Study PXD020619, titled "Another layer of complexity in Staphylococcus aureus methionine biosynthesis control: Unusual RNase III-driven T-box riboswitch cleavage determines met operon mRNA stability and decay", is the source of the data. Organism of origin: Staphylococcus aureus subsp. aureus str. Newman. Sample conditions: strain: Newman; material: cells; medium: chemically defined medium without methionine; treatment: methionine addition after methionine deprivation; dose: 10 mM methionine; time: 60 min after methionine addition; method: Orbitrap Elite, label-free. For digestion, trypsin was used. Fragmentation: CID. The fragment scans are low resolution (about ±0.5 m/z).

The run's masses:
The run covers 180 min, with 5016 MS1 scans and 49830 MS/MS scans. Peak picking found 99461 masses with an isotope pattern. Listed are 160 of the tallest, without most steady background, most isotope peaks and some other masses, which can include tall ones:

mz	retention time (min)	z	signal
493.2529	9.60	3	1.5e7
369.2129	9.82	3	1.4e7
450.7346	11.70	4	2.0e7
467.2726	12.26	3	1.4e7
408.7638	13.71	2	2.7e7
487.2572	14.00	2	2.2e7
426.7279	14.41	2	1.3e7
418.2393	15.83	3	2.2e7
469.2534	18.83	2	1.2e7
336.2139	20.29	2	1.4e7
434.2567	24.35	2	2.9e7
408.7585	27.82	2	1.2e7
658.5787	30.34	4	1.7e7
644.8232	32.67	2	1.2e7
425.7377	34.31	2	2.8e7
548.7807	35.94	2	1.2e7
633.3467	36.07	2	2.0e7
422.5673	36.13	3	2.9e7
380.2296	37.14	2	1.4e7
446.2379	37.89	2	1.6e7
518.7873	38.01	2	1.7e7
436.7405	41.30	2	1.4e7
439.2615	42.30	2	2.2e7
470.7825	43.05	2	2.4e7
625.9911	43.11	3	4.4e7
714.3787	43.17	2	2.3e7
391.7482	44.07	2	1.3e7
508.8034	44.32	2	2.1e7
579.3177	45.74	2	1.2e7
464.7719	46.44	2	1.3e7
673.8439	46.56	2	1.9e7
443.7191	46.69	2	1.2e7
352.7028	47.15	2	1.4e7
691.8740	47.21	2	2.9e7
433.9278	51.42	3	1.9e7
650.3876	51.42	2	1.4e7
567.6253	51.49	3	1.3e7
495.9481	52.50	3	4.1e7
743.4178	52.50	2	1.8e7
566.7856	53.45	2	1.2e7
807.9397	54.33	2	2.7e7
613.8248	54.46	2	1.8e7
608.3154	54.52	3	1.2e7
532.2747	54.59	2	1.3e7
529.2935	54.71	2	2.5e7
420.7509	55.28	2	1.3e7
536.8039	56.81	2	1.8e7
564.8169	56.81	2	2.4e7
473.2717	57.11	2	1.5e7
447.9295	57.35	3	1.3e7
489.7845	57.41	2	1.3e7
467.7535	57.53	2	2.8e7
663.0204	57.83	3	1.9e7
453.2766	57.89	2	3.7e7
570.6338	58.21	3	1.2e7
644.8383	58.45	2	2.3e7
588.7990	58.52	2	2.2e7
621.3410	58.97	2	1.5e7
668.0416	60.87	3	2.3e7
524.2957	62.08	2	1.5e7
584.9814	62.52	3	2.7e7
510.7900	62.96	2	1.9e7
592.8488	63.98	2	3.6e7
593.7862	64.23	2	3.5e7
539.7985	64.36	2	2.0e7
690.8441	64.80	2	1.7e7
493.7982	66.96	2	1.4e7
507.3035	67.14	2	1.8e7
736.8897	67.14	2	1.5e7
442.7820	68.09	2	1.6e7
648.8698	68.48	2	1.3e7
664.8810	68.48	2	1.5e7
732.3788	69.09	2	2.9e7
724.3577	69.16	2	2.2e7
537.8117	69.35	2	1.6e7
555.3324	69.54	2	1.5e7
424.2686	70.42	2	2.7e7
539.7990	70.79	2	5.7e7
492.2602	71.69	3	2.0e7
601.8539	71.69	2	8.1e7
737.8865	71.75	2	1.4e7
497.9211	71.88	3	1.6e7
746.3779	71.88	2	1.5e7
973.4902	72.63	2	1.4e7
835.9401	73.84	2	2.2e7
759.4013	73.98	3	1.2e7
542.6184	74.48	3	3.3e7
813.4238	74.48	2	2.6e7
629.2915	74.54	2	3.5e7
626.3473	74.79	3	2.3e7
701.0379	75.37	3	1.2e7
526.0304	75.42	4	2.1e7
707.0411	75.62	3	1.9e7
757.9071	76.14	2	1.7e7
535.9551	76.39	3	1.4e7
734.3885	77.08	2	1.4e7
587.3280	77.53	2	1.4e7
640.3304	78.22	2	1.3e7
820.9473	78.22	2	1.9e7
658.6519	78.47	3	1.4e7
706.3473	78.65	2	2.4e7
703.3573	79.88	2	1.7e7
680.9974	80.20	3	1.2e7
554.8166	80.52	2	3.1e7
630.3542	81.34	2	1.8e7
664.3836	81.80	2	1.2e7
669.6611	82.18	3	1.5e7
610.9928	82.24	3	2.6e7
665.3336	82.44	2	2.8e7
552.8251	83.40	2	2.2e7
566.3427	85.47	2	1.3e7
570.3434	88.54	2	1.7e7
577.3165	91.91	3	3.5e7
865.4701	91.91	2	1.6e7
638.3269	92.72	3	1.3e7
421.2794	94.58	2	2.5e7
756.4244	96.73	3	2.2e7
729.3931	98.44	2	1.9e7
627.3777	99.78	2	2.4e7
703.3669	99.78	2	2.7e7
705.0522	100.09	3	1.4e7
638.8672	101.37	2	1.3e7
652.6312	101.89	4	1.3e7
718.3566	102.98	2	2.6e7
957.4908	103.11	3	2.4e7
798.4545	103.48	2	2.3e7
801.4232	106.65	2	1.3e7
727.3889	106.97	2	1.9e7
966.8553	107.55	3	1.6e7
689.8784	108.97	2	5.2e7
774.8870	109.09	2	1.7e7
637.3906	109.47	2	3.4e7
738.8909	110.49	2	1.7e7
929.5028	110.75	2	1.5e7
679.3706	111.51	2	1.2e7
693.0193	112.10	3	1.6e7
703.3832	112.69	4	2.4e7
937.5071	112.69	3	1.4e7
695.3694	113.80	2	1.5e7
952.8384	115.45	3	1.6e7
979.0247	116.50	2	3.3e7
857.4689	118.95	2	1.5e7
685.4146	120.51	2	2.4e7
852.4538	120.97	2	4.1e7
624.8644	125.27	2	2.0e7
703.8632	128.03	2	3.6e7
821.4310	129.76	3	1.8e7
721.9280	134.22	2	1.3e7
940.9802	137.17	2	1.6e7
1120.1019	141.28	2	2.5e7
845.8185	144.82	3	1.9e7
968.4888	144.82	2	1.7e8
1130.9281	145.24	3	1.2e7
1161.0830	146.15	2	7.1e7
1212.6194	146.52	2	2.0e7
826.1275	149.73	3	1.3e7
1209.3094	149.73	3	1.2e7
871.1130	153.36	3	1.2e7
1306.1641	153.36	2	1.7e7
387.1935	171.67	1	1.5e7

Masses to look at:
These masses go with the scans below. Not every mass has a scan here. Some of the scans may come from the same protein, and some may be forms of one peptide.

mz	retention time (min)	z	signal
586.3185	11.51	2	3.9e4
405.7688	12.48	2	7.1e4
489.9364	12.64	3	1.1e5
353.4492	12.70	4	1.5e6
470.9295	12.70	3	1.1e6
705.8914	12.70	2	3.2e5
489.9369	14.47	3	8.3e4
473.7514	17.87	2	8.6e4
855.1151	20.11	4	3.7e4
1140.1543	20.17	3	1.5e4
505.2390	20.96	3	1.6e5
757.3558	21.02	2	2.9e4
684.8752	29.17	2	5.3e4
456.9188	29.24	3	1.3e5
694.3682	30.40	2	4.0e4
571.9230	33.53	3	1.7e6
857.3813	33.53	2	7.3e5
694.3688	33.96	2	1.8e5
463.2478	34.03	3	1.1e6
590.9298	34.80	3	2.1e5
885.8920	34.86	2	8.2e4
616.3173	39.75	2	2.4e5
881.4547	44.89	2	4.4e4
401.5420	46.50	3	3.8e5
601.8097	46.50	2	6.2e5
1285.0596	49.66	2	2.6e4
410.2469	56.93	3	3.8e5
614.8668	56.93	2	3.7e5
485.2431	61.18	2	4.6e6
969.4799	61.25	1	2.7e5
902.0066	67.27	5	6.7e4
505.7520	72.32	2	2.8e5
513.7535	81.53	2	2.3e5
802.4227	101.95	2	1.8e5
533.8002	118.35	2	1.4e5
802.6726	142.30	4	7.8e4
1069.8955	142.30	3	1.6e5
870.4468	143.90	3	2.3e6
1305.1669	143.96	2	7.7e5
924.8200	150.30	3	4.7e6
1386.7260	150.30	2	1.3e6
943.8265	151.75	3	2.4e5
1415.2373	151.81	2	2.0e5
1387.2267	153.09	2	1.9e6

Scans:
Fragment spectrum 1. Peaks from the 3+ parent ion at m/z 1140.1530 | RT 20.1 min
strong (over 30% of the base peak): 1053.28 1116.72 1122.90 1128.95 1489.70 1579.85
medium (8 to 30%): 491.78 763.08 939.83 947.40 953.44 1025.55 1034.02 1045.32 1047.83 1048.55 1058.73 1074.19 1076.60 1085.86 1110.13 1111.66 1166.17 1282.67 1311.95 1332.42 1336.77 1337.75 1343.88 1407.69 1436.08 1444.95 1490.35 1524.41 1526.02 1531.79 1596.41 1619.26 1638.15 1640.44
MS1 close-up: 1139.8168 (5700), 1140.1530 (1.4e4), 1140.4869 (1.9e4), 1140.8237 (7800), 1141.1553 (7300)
Best match: QVESSHSTESQEPSHQDSTPQ[Deamidated]HEEEYYNK
Certainty: 0.40
Not ruled out: QVESSHSTESQEPSHQDSTPQHEEEYYNK selected as M+1 (0.20); QVESSHSTESQEPSHQDSTPQHEEEYYN[Deamidated]K (0.15); QVESSHSTESQEPSHQ[Deamidated]DSTPQHEEEYYNK (0.10)
Peaks accounted for under the best match: 1579.85 [b27^2+] | 1045.32 [y17^2+] | 1444.95 [y24^2+] | 1332.42 [y22^2+] | 1337.75 [y10] | 947.40 [b17^2+] | 1640.44 [y13] | 953.44 [y15^2+] | 1110.13 [y18^2+] | 1531.79 [y26^2+] | 1596.41 [y27^2+] | 1111.66 [y8] | 1407.69 [b25-H2O^2+]

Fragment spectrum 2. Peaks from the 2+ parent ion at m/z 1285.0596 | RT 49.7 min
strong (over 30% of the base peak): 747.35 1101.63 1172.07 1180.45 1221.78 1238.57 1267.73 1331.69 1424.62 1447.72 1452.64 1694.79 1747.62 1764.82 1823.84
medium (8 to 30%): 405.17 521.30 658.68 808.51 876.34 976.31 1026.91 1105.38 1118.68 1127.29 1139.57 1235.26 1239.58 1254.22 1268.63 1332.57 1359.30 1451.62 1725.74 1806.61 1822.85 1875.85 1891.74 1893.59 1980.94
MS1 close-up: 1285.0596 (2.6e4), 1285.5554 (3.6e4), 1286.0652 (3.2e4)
Best match: [Gln->pyro-Glu]-QVHNESQTSEDNVQNEAGTIDDR
Certainty: 0.90
Peaks accounted for: 747.35 [y7] | 1238.57 [b11] | 1180.45 [y21^2+] | 1331.69 [y12] | 1891.74 [y17] | 1451.62 [b13] | 1875.85 [b17-H2O] | 1893.59 [b17] | 1118.68 [y10] | 976.31 [b9-H2O] | 1822.85 [b16] | 1332.57 [y12 isotope] | 1239.58 [b11 isotope] | 405.17 [y3] | 1105.38 [b10-H2O] | 876.34 [y8]

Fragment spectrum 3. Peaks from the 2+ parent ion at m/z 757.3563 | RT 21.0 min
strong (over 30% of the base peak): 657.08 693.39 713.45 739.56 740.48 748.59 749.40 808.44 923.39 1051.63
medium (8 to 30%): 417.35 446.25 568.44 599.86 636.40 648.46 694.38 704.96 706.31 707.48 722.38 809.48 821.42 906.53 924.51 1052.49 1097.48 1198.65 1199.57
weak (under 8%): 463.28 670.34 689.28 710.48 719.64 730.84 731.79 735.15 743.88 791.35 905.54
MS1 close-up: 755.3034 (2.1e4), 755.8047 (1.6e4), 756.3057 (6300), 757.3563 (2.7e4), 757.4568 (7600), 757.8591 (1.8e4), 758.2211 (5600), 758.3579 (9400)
Best match: SNNFKDDFEKNR
Certainty: 0.99
Peaks accounted for: 748.59 [parent-H2O^2+] | 923.39 [y7] | 808.44 [y6] | 1051.63 [y8] | 693.39 [y5] | 657.08 [y10^2+] | 924.51 [y7 isotope] | 706.31 [b6] | 417.35 [y3] | 809.48 [y6 isotope] | 694.38 [y5 isotope] | 599.86 [y9^2+] | 821.42 [b7] | 1052.49 [y8 isotope] | 446.25 [b4-NH3] | 1097.48 [b9] | 707.48 [b6 isotope] | 704.96 [y11-H2O^2+] | 1198.65 [y9] | 463.28 [b4] | 905.54 [y7-H2O] | 689.28 [b6-NH3] | 791.35 [y6-NH3] | 670.34 [b11^2+]

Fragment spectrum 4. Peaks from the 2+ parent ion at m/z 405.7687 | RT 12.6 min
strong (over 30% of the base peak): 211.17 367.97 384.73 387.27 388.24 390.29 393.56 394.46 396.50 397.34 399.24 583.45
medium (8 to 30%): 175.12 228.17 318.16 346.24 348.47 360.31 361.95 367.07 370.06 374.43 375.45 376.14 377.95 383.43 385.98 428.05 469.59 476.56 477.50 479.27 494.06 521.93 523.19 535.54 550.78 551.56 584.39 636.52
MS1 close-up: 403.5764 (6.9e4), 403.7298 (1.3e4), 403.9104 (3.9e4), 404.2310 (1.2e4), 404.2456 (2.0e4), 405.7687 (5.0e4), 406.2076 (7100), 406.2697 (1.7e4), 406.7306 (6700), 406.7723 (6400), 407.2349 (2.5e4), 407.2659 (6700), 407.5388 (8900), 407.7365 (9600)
Best match: ARPVVIR
Certainty: 0.95
Peaks accounted for: 583.45 [y5] | 396.50 [parent-H2O^2+] | 387.27 [y3] | 211.17 [b2-NH3] | 636.52 [b6] | 584.39 [y5 isotope] | 175.12 [y1] | 228.17 [b2]

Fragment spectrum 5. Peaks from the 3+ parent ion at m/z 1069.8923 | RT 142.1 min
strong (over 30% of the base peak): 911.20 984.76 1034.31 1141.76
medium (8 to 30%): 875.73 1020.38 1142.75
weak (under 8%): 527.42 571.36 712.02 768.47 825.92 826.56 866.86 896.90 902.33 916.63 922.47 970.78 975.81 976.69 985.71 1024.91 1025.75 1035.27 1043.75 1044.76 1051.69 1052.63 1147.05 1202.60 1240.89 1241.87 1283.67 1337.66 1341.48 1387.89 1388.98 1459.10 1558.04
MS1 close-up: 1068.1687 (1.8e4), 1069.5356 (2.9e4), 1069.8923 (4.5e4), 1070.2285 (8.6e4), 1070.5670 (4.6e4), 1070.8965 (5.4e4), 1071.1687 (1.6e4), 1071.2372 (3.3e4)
Best match: DTLIRHDVNEDNIDVAFVPGAFEIPLVAK
Certainty: 0.90
Peaks accounted for: 1034.31 [b18^2+] | 1141.76 [y11] | 984.76 [b17^2+] | 911.20 [b16^2+] | 1142.75 [y11 isotope] | 875.73 [b15^2+] | 1341.48 [b24^2+] | 825.92 [b14^2+] | 1387.89 [y13] | 1240.89 [y12] | 1388.98 [y13 isotope] | 768.47 [b13^2+] | 527.42 [y5] | 916.63 [y8] | 712.02 [b12^2+] | 1241.87 [y12 isotope] | 1558.04 [y15]

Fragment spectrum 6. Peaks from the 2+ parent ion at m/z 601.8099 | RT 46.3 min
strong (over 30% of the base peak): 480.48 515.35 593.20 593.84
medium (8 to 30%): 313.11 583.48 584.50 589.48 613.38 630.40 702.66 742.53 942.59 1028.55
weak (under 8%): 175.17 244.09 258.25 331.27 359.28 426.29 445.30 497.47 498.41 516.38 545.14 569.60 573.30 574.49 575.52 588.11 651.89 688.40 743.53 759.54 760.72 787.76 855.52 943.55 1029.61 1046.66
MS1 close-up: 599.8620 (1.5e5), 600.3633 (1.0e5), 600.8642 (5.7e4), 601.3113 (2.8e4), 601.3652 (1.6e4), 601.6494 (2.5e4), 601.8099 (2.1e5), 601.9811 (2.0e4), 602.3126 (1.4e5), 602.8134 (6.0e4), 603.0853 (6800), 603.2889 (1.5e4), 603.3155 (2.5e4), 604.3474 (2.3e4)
Best match: NESLEDALRR
Certainty: 0.99
Peaks accounted for: 593.20 [parent-H2O^2+] | 480.48 [y8^2+] | 515.35 [y4] | 1028.55 [b9] | 942.59 [y8-NH3] | 630.40 [y5] | 613.38 [y5-NH3] | 313.11 [b3-H2O] | 516.38 [y4 isotope] | 688.40 [b6] | 244.09 [b2] | 1029.61 [b9 isotope] | 759.54 [y6] | 943.55 [y8-NH3 isotope] | 498.41 [y4-NH3] | 175.17 [y1] | 573.30 [b5] | 497.47 [y4-H2O]

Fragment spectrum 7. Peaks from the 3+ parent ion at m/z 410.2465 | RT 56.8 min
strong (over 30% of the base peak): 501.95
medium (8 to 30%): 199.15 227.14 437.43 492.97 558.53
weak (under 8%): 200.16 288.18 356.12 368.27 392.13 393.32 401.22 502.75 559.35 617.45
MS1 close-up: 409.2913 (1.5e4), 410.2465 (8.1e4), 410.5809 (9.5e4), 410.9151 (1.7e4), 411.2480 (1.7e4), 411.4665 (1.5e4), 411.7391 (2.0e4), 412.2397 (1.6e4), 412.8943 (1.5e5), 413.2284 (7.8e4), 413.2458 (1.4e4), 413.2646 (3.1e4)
Best match: LLEGAKDTLIR
Certainty: 0.99
Peaks accounted for: 501.95 [y9^2+] | 492.97 [y9-H2O^2+] | 558.53 [y10^2+] | 437.43 [y8^2+] | 199.15 [a2] | 227.14 [b2]

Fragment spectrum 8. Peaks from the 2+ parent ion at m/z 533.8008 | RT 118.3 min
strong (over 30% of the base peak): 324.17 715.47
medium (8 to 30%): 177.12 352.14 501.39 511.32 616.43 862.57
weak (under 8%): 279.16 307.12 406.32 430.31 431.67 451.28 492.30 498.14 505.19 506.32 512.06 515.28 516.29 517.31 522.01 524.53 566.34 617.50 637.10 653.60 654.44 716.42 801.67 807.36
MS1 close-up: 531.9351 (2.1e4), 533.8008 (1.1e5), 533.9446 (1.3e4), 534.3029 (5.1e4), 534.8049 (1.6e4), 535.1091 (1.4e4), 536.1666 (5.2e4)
Best match: no confident match

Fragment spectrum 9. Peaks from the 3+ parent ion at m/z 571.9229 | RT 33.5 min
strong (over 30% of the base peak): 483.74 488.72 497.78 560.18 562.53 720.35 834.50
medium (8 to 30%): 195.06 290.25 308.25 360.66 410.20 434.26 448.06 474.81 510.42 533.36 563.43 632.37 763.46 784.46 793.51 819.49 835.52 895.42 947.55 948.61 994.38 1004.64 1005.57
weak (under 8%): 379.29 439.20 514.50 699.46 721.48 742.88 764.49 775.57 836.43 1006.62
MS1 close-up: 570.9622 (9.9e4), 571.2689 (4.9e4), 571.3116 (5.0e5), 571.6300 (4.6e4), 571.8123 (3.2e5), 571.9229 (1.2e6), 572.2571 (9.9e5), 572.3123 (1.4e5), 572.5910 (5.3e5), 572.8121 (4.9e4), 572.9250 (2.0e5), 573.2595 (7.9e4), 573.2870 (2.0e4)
Best match: GATSHYDYVC[Carbamidomethyl]NEVAK
Certainty: 0.99
Peaks accounted for: 720.35 [y6] | 560.18 [y5] | 488.72 [b9-H2O^2+] | 497.78 [b9^2+] | 793.51 [y13^2+] | 895.42 [b8] | 448.06 [b8^2+] | 360.66 [y6^2+] | 994.38 [b9] | 410.20 [y7^2+] | 819.49 [y7] | 784.46 [b14^2+ or y13-H2O^2+] | 439.20 [b8-H2O^2+] | 721.48 [y6 isotope] | 742.88 [y12^2+] | 775.57 [b14-H2O^2+]

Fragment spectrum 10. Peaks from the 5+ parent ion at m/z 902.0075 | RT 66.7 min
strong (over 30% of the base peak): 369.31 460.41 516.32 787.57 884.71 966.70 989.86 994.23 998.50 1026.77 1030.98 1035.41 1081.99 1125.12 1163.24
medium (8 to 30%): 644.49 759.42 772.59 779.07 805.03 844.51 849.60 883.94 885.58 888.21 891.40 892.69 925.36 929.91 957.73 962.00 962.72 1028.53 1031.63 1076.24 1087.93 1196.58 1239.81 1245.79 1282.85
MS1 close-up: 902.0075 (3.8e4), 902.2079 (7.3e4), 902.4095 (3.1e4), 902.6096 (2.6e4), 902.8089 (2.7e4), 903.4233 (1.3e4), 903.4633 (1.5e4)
Best match: QSIDTNSHQDHTEDVEKDQSELEHQDTIENTEQQFPPR selected as M+1
Certainty: 0.55
Peaks accounted for: 369.31 [y3] | 516.32 [y4] | 1081.99 [y27^3+] | 966.70 [y24^3+] | 772.59 [y6] | 1245.79 [y10] | 644.49 [y5] | 1087.93 [b28^3+] | 805.03 [b14^2+]

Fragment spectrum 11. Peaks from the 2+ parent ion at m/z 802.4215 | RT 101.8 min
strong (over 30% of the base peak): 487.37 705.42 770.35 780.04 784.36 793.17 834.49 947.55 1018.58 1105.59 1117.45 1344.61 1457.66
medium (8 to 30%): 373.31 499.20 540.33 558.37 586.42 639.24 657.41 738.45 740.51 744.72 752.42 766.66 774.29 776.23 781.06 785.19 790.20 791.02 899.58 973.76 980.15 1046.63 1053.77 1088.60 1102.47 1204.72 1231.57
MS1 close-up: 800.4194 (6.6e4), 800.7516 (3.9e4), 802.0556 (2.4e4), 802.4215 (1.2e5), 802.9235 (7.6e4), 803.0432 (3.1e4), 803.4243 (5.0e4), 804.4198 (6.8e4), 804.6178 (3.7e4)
Best match: GAEAAVSAIEM[Oxidation]ANLLK
Certainty: 0.99
Peaks accounted for: 1105.59 [y10] | 834.49 [y7] | 770.35 [b9] | 947.55 [y8] | 1457.66 [b15] | 793.17 [parent-H2O^2+] | 1018.58 [y9] | 1117.45 [b12] | 1344.61 [b14] | 487.37 [y4] | 705.42 [y6] | 1204.72 [y11] | 499.20 [b6] | 639.24 [b8-H2O] | 1231.57 [b13] | 899.58 [b10] | 752.42 [b9-H2O] | 738.45 [y14^2+] | 558.37 [y5] | 586.42 [b7] | 657.41 [b8] | 1046.63 [b11] | 540.33 [y5-H2O] | 1088.60 [y10-NH3] | 373.31 [y3]

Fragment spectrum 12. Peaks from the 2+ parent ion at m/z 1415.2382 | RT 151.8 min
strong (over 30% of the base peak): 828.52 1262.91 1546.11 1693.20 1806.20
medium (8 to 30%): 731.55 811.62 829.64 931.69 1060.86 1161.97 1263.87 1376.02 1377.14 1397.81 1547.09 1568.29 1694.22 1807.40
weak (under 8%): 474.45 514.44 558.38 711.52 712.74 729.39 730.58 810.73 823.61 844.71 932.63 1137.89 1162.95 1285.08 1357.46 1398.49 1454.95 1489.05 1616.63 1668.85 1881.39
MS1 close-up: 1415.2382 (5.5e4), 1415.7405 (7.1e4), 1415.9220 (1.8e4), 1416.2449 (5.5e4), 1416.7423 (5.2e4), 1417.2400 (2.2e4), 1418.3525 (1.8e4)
Best match: [Carbamidomethyl]-VNDQTNVPVIFGILTTESIEQAVER
Certainty: 0.65
Peaks accounted for: 828.52 [b7] | 1693.20 [y15] | 1546.11 [y14] | 1806.20 [y16] | 1262.91 [y11] | 1376.02 [y12] | 1694.22 [y15 isotope] | 1060.86 [y9] | 1161.97 [y10] | 829.64 [b7 isotope] | 931.69 [y8] | 1807.40 [y16 isotope] | 811.62 [b7-NH3] | 1547.09 [y14 isotope] | 731.55 [y6] | 1377.14 [y12 isotope] | 1568.29 [b14] | 1263.87 [y11 isotope] | 729.39 [b6] | 1454.95 [b13] | 1285.08 [b11] | 1881.39 [b17-H2O] | 1489.05 [y13] | 810.73 [b7-H2O] | 844.71 [y7] | 1162.95 [y10 isotope] | 711.52 [b6-H2O] | 932.63 [y8 isotope] | 1137.89 [b10] | 514.44 [b4] | 474.45 [y4]

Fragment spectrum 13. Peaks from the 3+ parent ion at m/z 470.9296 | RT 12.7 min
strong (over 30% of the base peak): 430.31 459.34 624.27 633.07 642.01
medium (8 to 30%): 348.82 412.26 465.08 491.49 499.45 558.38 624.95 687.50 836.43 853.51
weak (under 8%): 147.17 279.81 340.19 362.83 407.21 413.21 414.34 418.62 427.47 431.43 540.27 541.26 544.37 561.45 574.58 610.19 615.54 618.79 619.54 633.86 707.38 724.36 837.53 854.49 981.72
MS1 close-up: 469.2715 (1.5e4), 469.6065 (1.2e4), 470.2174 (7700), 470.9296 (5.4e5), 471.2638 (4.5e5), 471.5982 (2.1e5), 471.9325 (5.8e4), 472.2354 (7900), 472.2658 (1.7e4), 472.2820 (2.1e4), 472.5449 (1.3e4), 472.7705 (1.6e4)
Best match: KREFYEKPSVK
Certainty: 0.99
Peaks accounted for: 633.07 [b10^2+] | 642.01 [y10^2+] | 624.27 [b10-H2O^2+ or b10-NH3^2+] | 430.31 [y4] | 491.49 [b7^2+] | 499.45 [y8^2+] | 853.51 [b6] | 836.43 [b6-NH3] | 465.08 [parent-H2O^3+] | 687.50 [y6] | 558.38 [y5] | 412.26 [y4-H2O] | 544.37 [b4-NH3] | 431.43 [y4 isotope] | 854.49 [b6 isotope] | 707.38 [b5-NH3] | 427.47 [b6^2+] | 724.36 [b5] | 561.45 [b4] | 147.17 [y1] | 279.81 [y5^2+] | 837.53 [b6-NH3 isotope] | 362.83 [b5^2+] | 981.72 [b7]

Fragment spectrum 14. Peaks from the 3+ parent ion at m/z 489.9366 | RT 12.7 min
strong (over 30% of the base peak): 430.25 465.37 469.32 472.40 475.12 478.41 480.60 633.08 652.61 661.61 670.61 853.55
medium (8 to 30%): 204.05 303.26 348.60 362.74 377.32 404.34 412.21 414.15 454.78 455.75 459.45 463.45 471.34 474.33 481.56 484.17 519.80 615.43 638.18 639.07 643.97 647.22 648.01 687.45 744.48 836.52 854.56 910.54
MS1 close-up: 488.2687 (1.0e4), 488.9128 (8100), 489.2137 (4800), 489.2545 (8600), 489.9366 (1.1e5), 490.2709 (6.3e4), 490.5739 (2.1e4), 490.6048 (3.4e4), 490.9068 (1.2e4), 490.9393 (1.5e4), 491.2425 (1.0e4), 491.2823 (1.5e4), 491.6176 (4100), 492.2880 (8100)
Compared with scan 13, the neutral mass is about 57.02 Da heavier. Shared peaks include that scan's b5^2+, b6 and y4. Moved by the same mass, divided by the ion's charge: that scan's b7^2+ to 519.80, b10^2+ to 661.61, y5 to 615.43, y6 to 744.48, y10^2+ to 670.61.
Best match: KREFYEK[Carbamidomethyl]PSVK
Certainty: 0.65
Not ruled out: KREFYE[Carbamidomethyl]KPSVK (0.05)
Peaks accounted for under the best match: 661.61 [b10^2+] | 430.25 [y4] | 853.55 [b6] | 670.61 [y10^2+] | 615.43 [y5] | 412.21 [y4-H2O] | 519.80 [b7^2+] | 484.17 [parent-H2O^3+] | 303.26 [y7^3+] | 414.15 [b3] | 854.56 [b6 isotope] | 744.48 [y6] | 362.74 [b5^2+]

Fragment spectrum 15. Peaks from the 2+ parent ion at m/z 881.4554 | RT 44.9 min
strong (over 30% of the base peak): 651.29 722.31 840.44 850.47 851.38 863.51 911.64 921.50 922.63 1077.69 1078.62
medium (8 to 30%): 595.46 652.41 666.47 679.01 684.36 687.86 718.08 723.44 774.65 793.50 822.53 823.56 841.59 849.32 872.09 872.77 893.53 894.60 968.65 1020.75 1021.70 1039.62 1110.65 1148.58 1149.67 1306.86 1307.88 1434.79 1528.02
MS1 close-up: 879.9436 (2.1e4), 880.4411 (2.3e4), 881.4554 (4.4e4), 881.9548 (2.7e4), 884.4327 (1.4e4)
Best match: AAAIGAGTAGVAGAAGAM[Oxidation]AASK selected as M+1
Certainty: 0.99
Peaks accounted for: 850.47 [y10] | 921.50 [y11] | 1077.69 [y13] | 851.38 [y10 isotope] | 722.31 [y8] | 840.44 [b11] | 651.29 [y7] | 1078.62 [y13 isotope] | 911.64 [b12] | 922.63 [y11 isotope] | 666.47 [b9-H2O] | 872.09 [parent-H2O^2+] | 774.65 [y19^2+] | 822.53 [b11-H2O] | 1110.65 [b15] | 1039.62 [b14] | 1148.58 [y14] | 893.53 [b12-H2O] | 684.36 [b9] | 652.41 [y7 isotope] | 1306.86 [y16] | 823.56 [b11-H2O isotope] | 793.50 [y9] | 1434.79 [y18] | 1307.88 [y16 isotope] | 1020.75 [y12] | 1021.70 [b14-H2O] | 1528.02 [b20] | 968.65 [b13] | 841.59 [b11 isotope] | 718.08 [y18^2+] | 595.46 [b8-H2O]

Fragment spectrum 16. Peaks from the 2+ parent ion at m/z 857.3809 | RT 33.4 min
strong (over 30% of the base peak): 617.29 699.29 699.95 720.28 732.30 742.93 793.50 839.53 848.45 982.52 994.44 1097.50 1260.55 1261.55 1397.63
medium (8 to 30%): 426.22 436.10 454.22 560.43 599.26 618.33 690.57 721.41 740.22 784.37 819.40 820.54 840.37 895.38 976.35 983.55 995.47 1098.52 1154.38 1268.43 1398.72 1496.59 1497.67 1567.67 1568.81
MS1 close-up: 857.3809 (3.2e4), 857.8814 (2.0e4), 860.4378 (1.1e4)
Same neutral mass as scan 9, at another charge and at about the same time. Shared peaks include scan 9's b8, b9, y5, y6, y7, y12^2+ and y13^2+.
Best match: GATSHYDYVC[Carbamidomethyl]NEVAK
Certainty: 0.99
Peaks accounted for: 1097.50 [y9] | 1260.55 [y10] | 699.29 [y11^2+ or b12^2+] | 994.44 [b9] | 982.52 [y8] | 720.28 [y6] | 848.45 [parent-H2O^2+] | 1261.55 [y10 isotope] | 1397.63 [y11] | 732.30 [b7] | 793.50 [y13^2+] | 742.93 [y12^2+] | 617.29 [b6] | 1496.59 [b13] | 995.47 [b9 isotope] | 819.40 [y7] | 1098.52 [y9 isotope] | 1567.67 [b14] | 895.38 [b8] | 1398.72 [y11 isotope] | 454.22 [b5] | 983.55 [y8 isotope] | 1154.38 [b10] | 436.10 [b5-H2O] | 1568.81 [b14 isotope] | 1497.67 [b13 isotope] | 784.37 [b14^2+ or y13-H2O^2+] | 599.26 [b6-H2O] | 976.35 [b9-H2O] | 426.22 [a5] | 721.41 [y6 isotope] | 1268.43 [b11] | 618.33 [b6 isotope] | 560.43 [y5] | 820.54 [y7 isotope]

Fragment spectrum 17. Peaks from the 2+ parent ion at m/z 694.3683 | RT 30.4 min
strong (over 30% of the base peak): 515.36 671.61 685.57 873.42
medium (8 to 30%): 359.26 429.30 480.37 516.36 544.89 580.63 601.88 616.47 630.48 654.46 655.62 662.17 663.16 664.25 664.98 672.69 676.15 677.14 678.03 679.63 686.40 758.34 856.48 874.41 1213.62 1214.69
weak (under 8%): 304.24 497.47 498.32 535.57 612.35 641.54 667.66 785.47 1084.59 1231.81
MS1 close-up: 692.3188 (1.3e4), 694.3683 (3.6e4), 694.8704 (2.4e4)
Compared with scan 6, the neutral mass is about 185.12 Da heavier. The peaks in common include that scan's y4, y5 and y8^2+. Shifted by that mass: scan 6's b2 to 429.30 (b3 here), b5 to 758.34 (b6 here), b6 to 873.42 (b7 here), b9 to 1213.62 (b10 here).
Best match: [Carbamidomethyl]-KNESLEDALRR
Certainty: 0.60
Not ruled out: K[Carbamidomethyl]NESLEDALRR (0.30)
Peaks accounted for under the best match: 685.57 [parent-H2O^2+] | 873.42 [b7] | 515.36 [y4] | 1213.62 [b10] | 630.48 [y5] | 1214.69 [b10 isotope] | 874.41 [b7 isotope] | 758.34 [b6] | 480.37 [y8^2+] | 601.88 [y10^2+] | 544.89 [y9^2+] | 856.48 [b7-NH3] | 429.30 [b3] | 497.47 [y4-H2O]

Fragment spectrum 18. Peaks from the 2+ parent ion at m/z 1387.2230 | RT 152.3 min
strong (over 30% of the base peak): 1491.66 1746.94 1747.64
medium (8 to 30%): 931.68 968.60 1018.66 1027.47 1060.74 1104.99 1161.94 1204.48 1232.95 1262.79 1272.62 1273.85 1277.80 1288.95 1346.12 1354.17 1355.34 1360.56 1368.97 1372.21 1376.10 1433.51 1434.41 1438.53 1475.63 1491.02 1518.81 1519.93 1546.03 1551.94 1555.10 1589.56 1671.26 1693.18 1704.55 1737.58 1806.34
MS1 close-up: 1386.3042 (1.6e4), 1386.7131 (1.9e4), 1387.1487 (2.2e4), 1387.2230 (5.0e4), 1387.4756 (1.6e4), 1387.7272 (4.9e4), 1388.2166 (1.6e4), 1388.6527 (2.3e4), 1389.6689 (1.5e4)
Best match: VNDQTNVPVIFGILTTESIEQAVER selected as M+1
Certainty: 0.30
Not ruled out: VNDQTN[Deamidated]VPVIFGILTTESIEQAVER (0.25); VN[Deamidated]DQTNVPVIFGILTTESIEQAVER (0.15); VNDQ[Deamidated]TNVPVIFGILTTESIEQAVER (0.10)
Peaks accounted for under the best match: 1693.18 [y15] | 1546.03 [y14] | 1262.79 [y11] | 931.68 [y8] | 1060.74 [y9]

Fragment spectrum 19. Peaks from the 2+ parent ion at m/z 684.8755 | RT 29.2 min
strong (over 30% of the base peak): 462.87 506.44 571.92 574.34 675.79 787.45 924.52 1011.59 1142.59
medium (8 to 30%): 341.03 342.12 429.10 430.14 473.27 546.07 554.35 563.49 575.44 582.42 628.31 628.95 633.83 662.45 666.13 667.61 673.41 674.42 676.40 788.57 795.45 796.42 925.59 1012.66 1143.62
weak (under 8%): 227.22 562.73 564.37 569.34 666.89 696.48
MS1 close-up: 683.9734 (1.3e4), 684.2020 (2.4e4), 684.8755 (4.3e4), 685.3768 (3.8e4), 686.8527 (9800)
Best match: IIMSHNVTAQVR
Certainty: 0.99
Peaks accounted for: 571.92 [y10^2+] | 787.45 [y7] | 574.34 [y5] | 462.87 [y8^2+] | 924.52 [y8] | 675.79 [parent-H2O^2+] | 1142.59 [y10] | 1011.59 [y9] | 506.44 [y9^2+] | 673.41 [y6] | 795.45 [b7] | 628.31 [y11^2+] | 788.57 [y7 isotope] | 554.35 [a5] | 473.27 [y4] | 1143.62 [y10 isotope] | 674.42 [y6 isotope] | 925.59 [y8 isotope] | 796.42 [b7 isotope] | 575.44 [y5 isotope] | 1012.66 [y9 isotope] | 582.42 [b5] | 562.73 [y10-H2O^2+] | 696.48 [b6] | 227.22 [b2]

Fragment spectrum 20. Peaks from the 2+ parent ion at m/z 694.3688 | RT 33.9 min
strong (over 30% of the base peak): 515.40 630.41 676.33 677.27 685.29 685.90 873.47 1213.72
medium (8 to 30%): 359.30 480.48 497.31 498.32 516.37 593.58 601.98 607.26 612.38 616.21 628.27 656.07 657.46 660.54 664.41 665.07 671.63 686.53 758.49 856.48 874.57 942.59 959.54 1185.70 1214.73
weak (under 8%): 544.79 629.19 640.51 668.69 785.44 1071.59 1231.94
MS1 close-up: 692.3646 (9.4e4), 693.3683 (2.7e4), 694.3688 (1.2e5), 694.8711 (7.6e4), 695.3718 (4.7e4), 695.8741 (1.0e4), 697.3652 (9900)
Relative to scan 6, the neutral mass is about 185.12 Da heavier. Shared peaks include that scan's y4, y5 and y8^2+. Moved by the same mass: that scan's b5 to 758.49 (b6 here), b6 to 873.47 (b7 here), b9 to 1213.72 (b10 here).
Best match: [Carbamidomethyl]-KNESLEDALRR
Certainty: 0.70
Not ruled out: K[Carbamidomethyl]NESLEDALRR (0.20)
Peaks accounted for under the best match: 685.29 [parent-H2O^2+] | 515.40 [y4] | 873.47 [b7] | 630.41 [y5] | 1213.72 [b10] | 601.98 [y10^2+] | 874.57 [b7 isotope] | 1214.73 [b10 isotope] | 480.48 [y8^2+] | 959.54 [y8] | 1185.70 [a10 or y10-NH3] | 942.59 [y8-NH3] | 612.38 [b5-NH3 or y5-H2O] | 498.32 [b4-H2O] | 497.31 [y4-H2O] | 758.49 [b6] | 856.48 [b7-NH3] | 1071.59 [y9-NH3] | 544.79 [y9^2+]

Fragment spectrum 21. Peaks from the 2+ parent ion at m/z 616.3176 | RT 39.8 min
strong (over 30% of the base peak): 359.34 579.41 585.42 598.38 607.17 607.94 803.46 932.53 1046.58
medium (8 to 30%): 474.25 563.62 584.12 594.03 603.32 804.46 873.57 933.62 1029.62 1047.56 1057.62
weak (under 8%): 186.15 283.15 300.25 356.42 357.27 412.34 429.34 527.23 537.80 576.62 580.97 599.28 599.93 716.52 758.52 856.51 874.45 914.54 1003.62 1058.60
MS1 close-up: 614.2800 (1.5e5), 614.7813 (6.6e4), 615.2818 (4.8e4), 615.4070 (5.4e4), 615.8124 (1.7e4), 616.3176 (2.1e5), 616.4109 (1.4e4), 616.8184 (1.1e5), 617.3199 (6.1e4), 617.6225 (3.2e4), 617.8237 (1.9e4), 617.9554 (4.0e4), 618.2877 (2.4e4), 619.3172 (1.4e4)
Best match: [Carbamidomethyl]-KNESLEDALR
Certainty: 0.70
Not ruled out: K[Carbamidomethyl]NESLEDALR (0.20)
Peaks accounted for under the best match: 1046.58 [y9] | 803.46 [y7] | 932.53 [y8] | 607.17 [parent-H2O^2+] | 359.34 [y3] | 1047.56 [y9 isotope] | 873.57 [b7] | 1057.62 [b9] | 603.32 [y5] | 474.25 [y4] | 804.46 [y7 isotope] | 1029.62 [a9 or y9-NH3] | 933.62 [y8 isotope] | 716.52 [y6] | 412.34 [b3-NH3] | 300.25 [b2] | 914.54 [y8-H2O] | 856.51 [b7-NH3] | 758.52 [b6] | 186.15 [b1] | 429.34 [b3] | 1058.60 [b9 isotope] | 874.45 [b7 isotope] | 283.15 [b2-NH3]

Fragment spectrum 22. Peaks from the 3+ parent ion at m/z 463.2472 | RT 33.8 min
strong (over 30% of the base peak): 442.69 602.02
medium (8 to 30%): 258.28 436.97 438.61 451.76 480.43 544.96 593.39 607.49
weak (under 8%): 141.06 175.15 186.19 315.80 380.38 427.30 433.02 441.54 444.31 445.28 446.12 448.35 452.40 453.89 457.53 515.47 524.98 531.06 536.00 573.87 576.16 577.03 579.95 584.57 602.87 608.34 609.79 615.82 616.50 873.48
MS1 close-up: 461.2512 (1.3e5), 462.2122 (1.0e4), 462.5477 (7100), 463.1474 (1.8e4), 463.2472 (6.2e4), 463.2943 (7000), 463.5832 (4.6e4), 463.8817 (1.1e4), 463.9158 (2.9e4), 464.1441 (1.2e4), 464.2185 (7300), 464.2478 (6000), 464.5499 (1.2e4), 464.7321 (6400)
Compared with scan 6, the neutral mass is about 185.11 Da heavier. The peaks in common include that scan's y1, y4 and y8^2+. Moved by the same mass: that scan's b6 to 873.48 (b7 here).
Best match: [Carbamidomethyl]-KNESLEDALRR
Certainty: 0.65
Not ruled out: K[Carbamidomethyl]NESLEDALRR (0.20)
Peaks accounted for under the best match: 602.02 [y10^2+] | 544.96 [y9^2+] | 258.28 [y4^2+] | 607.49 [b10^2+] | 480.43 [y8^2+] | 436.97 [y7^2+] | 186.19 [b1] | 873.48 [b7] | 515.47 [y4] | 175.15 [y1] | 444.31 [y3]

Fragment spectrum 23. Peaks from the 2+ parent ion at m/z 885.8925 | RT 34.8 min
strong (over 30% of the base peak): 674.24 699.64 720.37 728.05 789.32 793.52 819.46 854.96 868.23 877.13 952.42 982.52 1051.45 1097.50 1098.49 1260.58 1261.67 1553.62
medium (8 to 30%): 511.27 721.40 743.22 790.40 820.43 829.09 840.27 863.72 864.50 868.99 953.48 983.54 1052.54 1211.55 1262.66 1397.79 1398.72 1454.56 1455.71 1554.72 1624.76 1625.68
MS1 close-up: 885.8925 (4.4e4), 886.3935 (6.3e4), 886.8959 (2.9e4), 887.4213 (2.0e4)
Compared with scan 16, the neutral mass is about 57.02 Da heavier. The peaks in common include that scan's y6, y7, y8, y9, y10, y11, y12^2+ and y13^2+. Shifted by that mass: scan 16's b5 to 511.27, b6 to 674.24, b7 to 789.32, b8 to 952.42, b9 to 1051.45.
Best match: [Carbamidomethyl]-GATSHYDYVC[Carbamidomethyl]NEVAK
Certainty: 0.85
Peaks accounted for: 1260.58 [y10] | 1097.50 [y9] | 877.13 [parent-H2O^2+] | 1051.45 [b9] | 720.37 [y6] | 793.52 [y13^2+] | 1261.67 [y10 isotope] | 728.05 [b12^2+] | 699.64 [y11^2+] | 982.52 [y8] | 819.46 [y7] | 789.32 [b7] | 952.42 [b8] | 1553.62 [b13] | 1098.49 [y9 isotope] | 674.24 [b6] | 1052.54 [b9 isotope] | 743.22 [y12^2+] | 790.40 [b7 isotope] | 1454.56 [b12] | 511.27 [b5] | 1397.79 [y11] | 983.54 [y8 isotope] | 953.48 [b8 isotope] | 1398.72 [y11 isotope] | 820.43 [y7 isotope] | 1211.55 [b10] | 1625.68 [b14 isotope] | 1624.76 [b14] | 1554.72 [b13 isotope] | 721.40 [y6 isotope] | 1455.71 [b12 isotope] | 829.09 [y14^2+]

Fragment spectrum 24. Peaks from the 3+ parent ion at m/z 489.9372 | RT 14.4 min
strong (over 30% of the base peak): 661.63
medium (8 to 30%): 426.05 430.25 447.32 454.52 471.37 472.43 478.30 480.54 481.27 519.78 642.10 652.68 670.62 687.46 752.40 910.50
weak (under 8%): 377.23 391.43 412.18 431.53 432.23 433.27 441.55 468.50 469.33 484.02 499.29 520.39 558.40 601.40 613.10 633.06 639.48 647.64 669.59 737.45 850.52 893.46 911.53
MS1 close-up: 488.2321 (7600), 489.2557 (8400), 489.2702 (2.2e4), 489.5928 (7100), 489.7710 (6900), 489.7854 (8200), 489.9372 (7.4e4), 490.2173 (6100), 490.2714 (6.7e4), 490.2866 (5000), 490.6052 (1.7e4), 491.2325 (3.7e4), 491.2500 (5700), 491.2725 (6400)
Against scan 13, the neutral mass is about 57.02 Da heavier. Shared peaks include that scan's y4, y5, y6, y8^2+ and y10^2+. Shifted by that mass, divided by the ion's charge: scan 13's b5^2+ to 391.43, b6 to 910.50, b7^2+ to 519.78, b10^2+ to 661.63.
Best match: [Carbamidomethyl]-KREFYEKPSVK
Certainty: 0.75
Not ruled out: K[Carbamidomethyl]REFYEKPSVK (0.10); KRE[Carbamidomethyl]FYEKPSVK (0.05)
Peaks accounted for under the best match: 661.63 [b10^2+] | 430.25 [y4] | 471.37 [b3] | 642.10 [y10^2+] | 910.50 [b6] | 426.05 [y7^2+] | 519.78 [b7^2+] | 687.46 [y6] | 558.40 [y5] | 893.46 [b6-NH3] | 601.40 [b4-NH3] | 850.52 [y7] | 911.53 [b6 isotope] | 391.43 [b5^2+] | 499.29 [y8^2+]

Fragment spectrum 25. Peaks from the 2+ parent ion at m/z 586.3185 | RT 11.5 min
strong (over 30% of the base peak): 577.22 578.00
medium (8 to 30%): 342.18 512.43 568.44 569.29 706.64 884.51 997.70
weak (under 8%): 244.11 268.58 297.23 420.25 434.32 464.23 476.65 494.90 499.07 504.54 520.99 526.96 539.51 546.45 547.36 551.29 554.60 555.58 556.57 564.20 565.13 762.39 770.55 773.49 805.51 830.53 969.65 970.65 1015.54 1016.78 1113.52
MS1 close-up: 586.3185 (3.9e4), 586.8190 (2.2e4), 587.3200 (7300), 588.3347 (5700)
Best match: RANGLSGNNIR
Certainty: 0.99
Peaks accounted for: 577.22 [parent-H2O^2+] | 884.51 [b9] | 512.43 [b5] | 342.18 [b3] | 997.70 [b10] | 969.65 [a10] | 773.49 [y7] | 1015.54 [y10] | 770.55 [b8] | 830.53 [y8]

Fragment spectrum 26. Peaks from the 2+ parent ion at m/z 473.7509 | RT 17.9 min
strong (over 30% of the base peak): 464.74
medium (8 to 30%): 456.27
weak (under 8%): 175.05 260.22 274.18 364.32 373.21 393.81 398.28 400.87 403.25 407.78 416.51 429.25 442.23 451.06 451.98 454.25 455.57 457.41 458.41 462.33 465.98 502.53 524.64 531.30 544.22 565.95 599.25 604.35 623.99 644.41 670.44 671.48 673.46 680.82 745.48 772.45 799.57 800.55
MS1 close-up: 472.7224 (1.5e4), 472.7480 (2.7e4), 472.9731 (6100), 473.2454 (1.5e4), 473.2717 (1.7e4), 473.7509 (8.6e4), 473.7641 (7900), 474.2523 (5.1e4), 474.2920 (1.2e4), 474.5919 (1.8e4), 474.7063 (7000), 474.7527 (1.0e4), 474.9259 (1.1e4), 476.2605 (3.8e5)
Best match: [Carbamidomethyl]-SGTIQEVR
Certainty: 0.70
Peaks accounted for: 464.74 [parent-H2O^2+] | 531.30 [y4] | 745.48 [y6] | 644.41 [y5] | 403.25 [y3] | 398.28 [b4-H2O] | 274.18 [y2] | 364.32 [y6-H2O^2+] | 772.45 [b7]

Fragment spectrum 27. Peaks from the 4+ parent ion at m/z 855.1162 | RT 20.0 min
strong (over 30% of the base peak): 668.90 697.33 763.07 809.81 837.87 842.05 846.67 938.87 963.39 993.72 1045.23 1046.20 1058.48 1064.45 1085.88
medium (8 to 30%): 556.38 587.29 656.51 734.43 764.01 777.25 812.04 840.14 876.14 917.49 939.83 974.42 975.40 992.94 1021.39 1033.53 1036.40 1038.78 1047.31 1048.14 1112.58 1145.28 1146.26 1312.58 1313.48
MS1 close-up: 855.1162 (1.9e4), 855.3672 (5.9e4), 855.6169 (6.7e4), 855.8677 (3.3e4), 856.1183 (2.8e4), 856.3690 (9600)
Best match: QVESSHSTESQEPSHQDSTPQHEEEYYNK
Certainty: 0.90
Peaks accounted for: 1045.23 [y17^2+] | 697.33 [y17^3+] | 763.07 [y12^2+] | 1064.45 [y27^3+] | 668.90 [y10^2+] | 963.39 [y24^3+] | 556.38 [y8^2+] | 1145.28 [b21-H2O^2+] | 974.42 [y7] | 1021.39 [y26^3+] | 917.49 [y23^3+] | 1312.58 [b12-NH3] | 587.29 [y4]

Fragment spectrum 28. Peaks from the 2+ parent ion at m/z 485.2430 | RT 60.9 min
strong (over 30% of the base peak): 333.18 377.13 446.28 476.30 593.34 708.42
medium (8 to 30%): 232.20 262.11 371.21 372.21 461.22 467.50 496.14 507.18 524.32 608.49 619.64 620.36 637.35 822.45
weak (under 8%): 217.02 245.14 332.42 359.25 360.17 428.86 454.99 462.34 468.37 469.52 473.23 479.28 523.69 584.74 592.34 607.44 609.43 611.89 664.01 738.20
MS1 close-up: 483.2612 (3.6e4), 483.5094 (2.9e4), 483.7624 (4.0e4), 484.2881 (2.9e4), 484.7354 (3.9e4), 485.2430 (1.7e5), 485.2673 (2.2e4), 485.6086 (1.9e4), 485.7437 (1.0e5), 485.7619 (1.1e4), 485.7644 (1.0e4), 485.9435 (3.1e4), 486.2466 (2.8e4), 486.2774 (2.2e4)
Best match: FNDFITGR
Certainty: 0.99
Peaks accounted for: 476.30 [parent-H2O^2+] | 708.42 [y6] | 446.28 [y4] | 333.18 [y3] | 593.34 [y5] | 377.13 [b3] | 262.11 [b2] | 637.35 [b5] | 524.32 [b4] | 507.18 [b4-NH3] | 620.36 [b5-NH3] | 232.20 [y2] | 822.45 [y7] | 245.14 [b2-NH3] | 360.17 [b3-NH3] | 359.25 [b3-H2O]

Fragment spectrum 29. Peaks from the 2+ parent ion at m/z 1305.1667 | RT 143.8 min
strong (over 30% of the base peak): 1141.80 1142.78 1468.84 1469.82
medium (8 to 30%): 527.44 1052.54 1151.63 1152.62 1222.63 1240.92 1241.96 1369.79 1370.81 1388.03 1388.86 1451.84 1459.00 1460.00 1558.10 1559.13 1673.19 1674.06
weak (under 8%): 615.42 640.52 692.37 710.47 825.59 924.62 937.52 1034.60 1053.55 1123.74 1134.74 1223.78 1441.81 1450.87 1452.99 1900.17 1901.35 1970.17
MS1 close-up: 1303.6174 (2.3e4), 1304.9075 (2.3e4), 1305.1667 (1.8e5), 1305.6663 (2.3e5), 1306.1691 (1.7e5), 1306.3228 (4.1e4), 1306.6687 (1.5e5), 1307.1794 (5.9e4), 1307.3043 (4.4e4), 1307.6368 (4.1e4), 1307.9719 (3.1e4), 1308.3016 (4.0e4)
Relative to scan 5, this peptide measures about 598.34 Da lighter. The peaks in common include scan 5's y5, y11, y12, y13 and y15.
Best match: HDVNEDNIDVAFVPGAFEIPLVAK
Certainty: 0.90
Peaks accounted for: 1468.84 [b13] | 1141.80 [y11] | 1469.82 [b13 isotope] | 1142.78 [y11 isotope] | 1240.92 [y12] | 1459.00 [y14] | 1369.79 [b12] | 1151.63 [b10] | 1222.63 [b11] | 1052.54 [b9] | 1460.00 [y14 isotope] | 1558.10 [y15] | 1388.03 [y13] | 527.44 [y5] | 1451.84 [b13-NH3] | 1559.13 [y15 isotope] | 1673.19 [y16] | 1674.06 [y16 isotope] | 1370.81 [b12 isotope] | 1241.96 [y12 isotope] | 1388.86 [y13 isotope] | 1152.62 [b10 isotope] | 1900.17 [y18] | 1053.55 [b9 isotope] | 937.52 [b8] | 1450.87 [b13-H2O] | 1901.35 [y18 isotope] | 1452.99 [b13-NH3 isotope] | 710.47 [b6] | 1134.74 [b10-NH3] | 1970.17 [b18] | 1034.60 [b9-H2O] | 640.52 [y6] | 692.37 [b6-H2O]

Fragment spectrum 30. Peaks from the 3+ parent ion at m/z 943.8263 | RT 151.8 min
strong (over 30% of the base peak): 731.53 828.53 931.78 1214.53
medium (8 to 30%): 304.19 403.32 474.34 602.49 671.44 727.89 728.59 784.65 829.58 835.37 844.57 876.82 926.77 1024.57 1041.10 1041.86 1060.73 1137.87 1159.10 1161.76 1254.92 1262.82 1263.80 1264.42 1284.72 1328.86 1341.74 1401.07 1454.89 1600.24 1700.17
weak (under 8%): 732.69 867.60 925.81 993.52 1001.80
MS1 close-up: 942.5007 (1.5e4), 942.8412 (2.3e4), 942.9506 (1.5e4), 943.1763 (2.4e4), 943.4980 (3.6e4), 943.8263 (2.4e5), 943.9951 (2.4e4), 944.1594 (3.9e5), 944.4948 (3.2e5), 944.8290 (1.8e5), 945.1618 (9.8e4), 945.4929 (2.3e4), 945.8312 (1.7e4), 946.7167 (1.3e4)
Best match: [Carbamidomethyl]-VNDQTNVPVIFGILTTESIEQAVER
Certainty: 0.45
Not ruled out: VND[Carbamidomethyl]QTNVPVIFGILTTESIEQAVER (0.10)
Peaks accounted for under the best match: 828.53 [b7] | 1214.53 [b22^2+] | 931.78 [y8] | 731.53 [y6] | 844.57 [y7] | 829.58 [b7 isotope] | 876.82 [b16-H2O^2+] | 784.65 [b14^2+] | 1060.73 [y9] | 1161.76 [y10] | 1263.80 [b23^2+] | 474.34 [y4] | 403.32 [y3] | 671.44 [b12^2+] | 835.37 [b15^2+] | 602.49 [y5] | 1041.10 [b19-H2O^2+] | 1262.82 [y11] | 727.89 [b13^2+] | 1024.57 [b9] | 1159.10 [y21^2+] | 1137.87 [b10] | 1454.89 [b13] | 304.19 [y2] | 1254.92 [b23-H2O^2+] | 1284.72 [b11] | 1341.74 [b12] | 925.81 [b8] | 1001.80 [y18^2+] | 732.69 [y6 isotope]

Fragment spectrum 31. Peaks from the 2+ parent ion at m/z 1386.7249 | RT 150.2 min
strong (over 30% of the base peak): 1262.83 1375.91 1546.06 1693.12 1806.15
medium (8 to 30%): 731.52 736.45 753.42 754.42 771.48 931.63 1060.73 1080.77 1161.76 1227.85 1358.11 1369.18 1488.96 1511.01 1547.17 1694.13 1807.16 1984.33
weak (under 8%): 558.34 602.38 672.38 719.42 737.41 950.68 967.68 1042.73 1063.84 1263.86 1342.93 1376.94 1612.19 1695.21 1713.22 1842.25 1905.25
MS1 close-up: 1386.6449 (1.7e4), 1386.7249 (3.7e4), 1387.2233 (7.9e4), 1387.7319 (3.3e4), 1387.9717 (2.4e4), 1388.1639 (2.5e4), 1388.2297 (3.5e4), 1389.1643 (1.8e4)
Best match: VNDQTNVPVIFGILTTESIEQAVER
Certainty: 0.99
Peaks accounted for: 1693.12 [y15] | 1546.06 [y14] | 1806.15 [y16] | 1375.91 [y12] | 1262.83 [y11] | 1161.76 [y10] | 771.48 [b7] | 931.63 [y8] | 754.42 [b7-NH3] | 1694.13 [y15 isotope] | 731.52 [y6] | 1080.77 [b10] | 1511.01 [b14] | 1807.16 [y16 isotope] | 1060.73 [y9] | 1227.85 [b11] | 1984.33 [y18-H2O] | 753.42 [b7-H2O] | 1547.17 [y14 isotope] | 1488.96 [y13] | 1376.94 [y12 isotope] | 1612.19 [b15] | 967.68 [b9] | 1842.25 [b17] | 1713.22 [b16] | 950.68 [b9-NH3] | 602.38 [y5] | 672.38 [b6] | 1042.73 [y9-H2O] | 1263.86 [y11 isotope] | 1063.84 [b10-NH3] | 1905.25 [y17] | 558.34 [b5]

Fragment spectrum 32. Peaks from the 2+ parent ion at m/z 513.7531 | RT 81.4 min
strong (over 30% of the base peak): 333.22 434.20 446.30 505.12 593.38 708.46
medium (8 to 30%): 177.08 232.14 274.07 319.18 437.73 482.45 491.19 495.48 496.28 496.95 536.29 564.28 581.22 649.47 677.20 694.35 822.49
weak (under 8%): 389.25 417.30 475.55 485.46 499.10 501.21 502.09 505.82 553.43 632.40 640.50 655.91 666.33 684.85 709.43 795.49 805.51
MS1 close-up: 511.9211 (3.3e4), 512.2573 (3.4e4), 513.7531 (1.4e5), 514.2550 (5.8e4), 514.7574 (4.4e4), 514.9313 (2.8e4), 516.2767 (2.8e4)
Relative to scan 28, the neutral mass is about 57.02 Da heavier. The peaks in common include scan 28's y2, y3, y4, y5, y6 and y7. Moved by the same mass: that scan's b2 to 319.18, b3 to 434.20, b4 to 581.22, b5 to 694.35.
Best match: [Carbamidomethyl]-FNDFITGR
Certainty: 0.85
Peaks accounted for: 708.46 [y6] | 505.12 [parent-H2O^2+] | 593.38 [y5] | 446.30 [y4] | 333.22 [y3] | 434.20 [b3] | 581.22 [b4] | 319.18 [b2] | 232.14 [y2] | 822.49 [y7] | 177.08 [a1] | 694.35 [b5] | 564.28 [b4-NH3] | 795.49 [b6] | 805.51 [y7-NH3] | 709.43 [y6 isotope] | 417.30 [b3-NH3] | 666.33 [a5]

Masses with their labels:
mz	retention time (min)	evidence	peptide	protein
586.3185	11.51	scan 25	RANGLSGNNIR	ebpS
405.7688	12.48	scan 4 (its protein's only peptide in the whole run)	ARPVVIR	dnaD (rests on one peptide)
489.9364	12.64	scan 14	KREFYEK[Carbamidomethyl]PSVK (uncertain)	rpsU, if the peptide is right
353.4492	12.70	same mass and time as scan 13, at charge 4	KREFYEKPSVK	rpsU
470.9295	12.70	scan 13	KREFYEKPSVK	rpsU
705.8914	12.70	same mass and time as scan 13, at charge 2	KREFYEKPSVK	rpsU
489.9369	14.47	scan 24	[Carbamidomethyl]-KREFYEKPSVK (site uncertain)	rpsU
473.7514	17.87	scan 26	[Carbamidomethyl]-SGTIQEVR (uncertain)	rpsU, if the peptide is right
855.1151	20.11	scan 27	QVESSHSTESQEPSHQDSTPQHEEEYYNK	ebpS
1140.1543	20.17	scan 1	QVESSHSTESQEPSHQDSTPQ[Deamidated]HEEEYYNK (modification uncertain)	ebpS
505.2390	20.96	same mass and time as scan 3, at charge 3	SNNFKDDFEKNR	ebpS
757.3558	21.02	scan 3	SNNFKDDFEKNR	ebpS
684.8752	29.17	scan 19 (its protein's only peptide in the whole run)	IIMSHNVTAQVR	mecA (rests on one peptide)
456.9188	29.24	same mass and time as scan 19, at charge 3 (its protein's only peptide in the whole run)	IIMSHNVTAQVR	mecA (rests on one peptide)
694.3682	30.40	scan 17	[Carbamidomethyl]-KNESLEDALRR (site uncertain)	rpsU
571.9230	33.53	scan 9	GATSHYDYVC[Carbamidomethyl]NEVAK	ribH
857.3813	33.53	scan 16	GATSHYDYVC[Carbamidomethyl]NEVAK	ribH
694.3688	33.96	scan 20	[Carbamidomethyl]-KNESLEDALRR (site uncertain)	rpsU
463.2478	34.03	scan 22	[Carbamidomethyl]-KNESLEDALRR (site uncertain)	rpsU
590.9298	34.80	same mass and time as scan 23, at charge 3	[Carbamidomethyl]-GATSHYDYVC[Carbamidomethyl]NEVAK	ribH
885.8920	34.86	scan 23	[Carbamidomethyl]-GATSHYDYVC[Carbamidomethyl]NEVAK	ribH
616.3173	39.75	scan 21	[Carbamidomethyl]-KNESLEDALR (site uncertain)	rpsU
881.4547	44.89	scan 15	AAAIGAGTAGVAGAAGAM[Oxidation]AASK selected as M+1	ebpS
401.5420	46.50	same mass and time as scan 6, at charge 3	NESLEDALRR	rpsU
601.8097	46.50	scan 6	NESLEDALRR	rpsU
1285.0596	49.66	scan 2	[Gln->pyro-Glu]-QVHNESQTSEDNVQNEAGTIDDR	ebpS
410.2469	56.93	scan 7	LLEGAKDTLIR	ribH
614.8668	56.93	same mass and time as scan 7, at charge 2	LLEGAKDTLIR	ribH
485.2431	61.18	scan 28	FNDFITGR	ribH
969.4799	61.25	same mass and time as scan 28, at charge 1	FNDFITGR	ribH
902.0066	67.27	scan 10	QSIDTNSHQDHTEDVEKDQSELEHQDTIENTEQQFPPR selected as M+1 (uncertain)	ebpS, if the peptide is right
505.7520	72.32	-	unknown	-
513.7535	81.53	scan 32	[Carbamidomethyl]-FNDFITGR	ribH
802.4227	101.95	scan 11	GAEAAVSAIEM[Oxidation]ANLLK	ribH
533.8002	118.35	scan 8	unknown	-
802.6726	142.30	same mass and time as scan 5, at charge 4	DTLIRHDVNEDNIDVAFVPGAFEIPLVAK	ribH
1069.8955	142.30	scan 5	DTLIRHDVNEDNIDVAFVPGAFEIPLVAK	ribH
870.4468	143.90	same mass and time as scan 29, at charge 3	HDVNEDNIDVAFVPGAFEIPLVAK	ribH
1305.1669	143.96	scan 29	HDVNEDNIDVAFVPGAFEIPLVAK	ribH
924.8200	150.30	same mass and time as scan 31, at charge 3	VNDQTNVPVIFGILTTESIEQAVER	ribH
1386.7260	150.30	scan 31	VNDQTNVPVIFGILTTESIEQAVER	ribH
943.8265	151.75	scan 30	[Carbamidomethyl]-VNDQTNVPVIFGILTTESIEQAVER (only a guess)	ribH, if the peptide is right
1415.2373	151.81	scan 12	[Carbamidomethyl]-VNDQTNVPVIFGILTTESIEQAVER (uncertain)	ribH, if the peptide is right
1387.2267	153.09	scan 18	VNDQTNVPVIFGILTTESIEQAVER selected as M+1 (only a guess)	ribH, if the peptide is right

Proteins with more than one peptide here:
- Scans 1, 2, 3, 15, 25 and 27: 5 peptides of Elastin-binding protein EbpS (ebpS, A6QH29). These scans cover residues 2-13, 69-120, 205-226 and 468-478 of its 486 residues. Scan 10 may belong here too.
- Scans 5, 7, 9, 11, 16, 23, 28, 29, 31 and 32: 7 peptides of 6,7-dimethyl-8-ribityllumazine synthase (ribH, A6QHU9). These scans cover residues 21-63, 83-97, 102-126 and 135-150 of its 154 residues. Scans 12, 18 and 30 may belong here too.
- Scans 6, 13, 17, 20, 21, 22 and 24: 4 peptides of Small ribosomal subunit protein bS21 (rpsU, A6QHB8). These scans cover residues 8-18 and 34-44 of its 58 residues. Scans 14 and 26 may belong here too.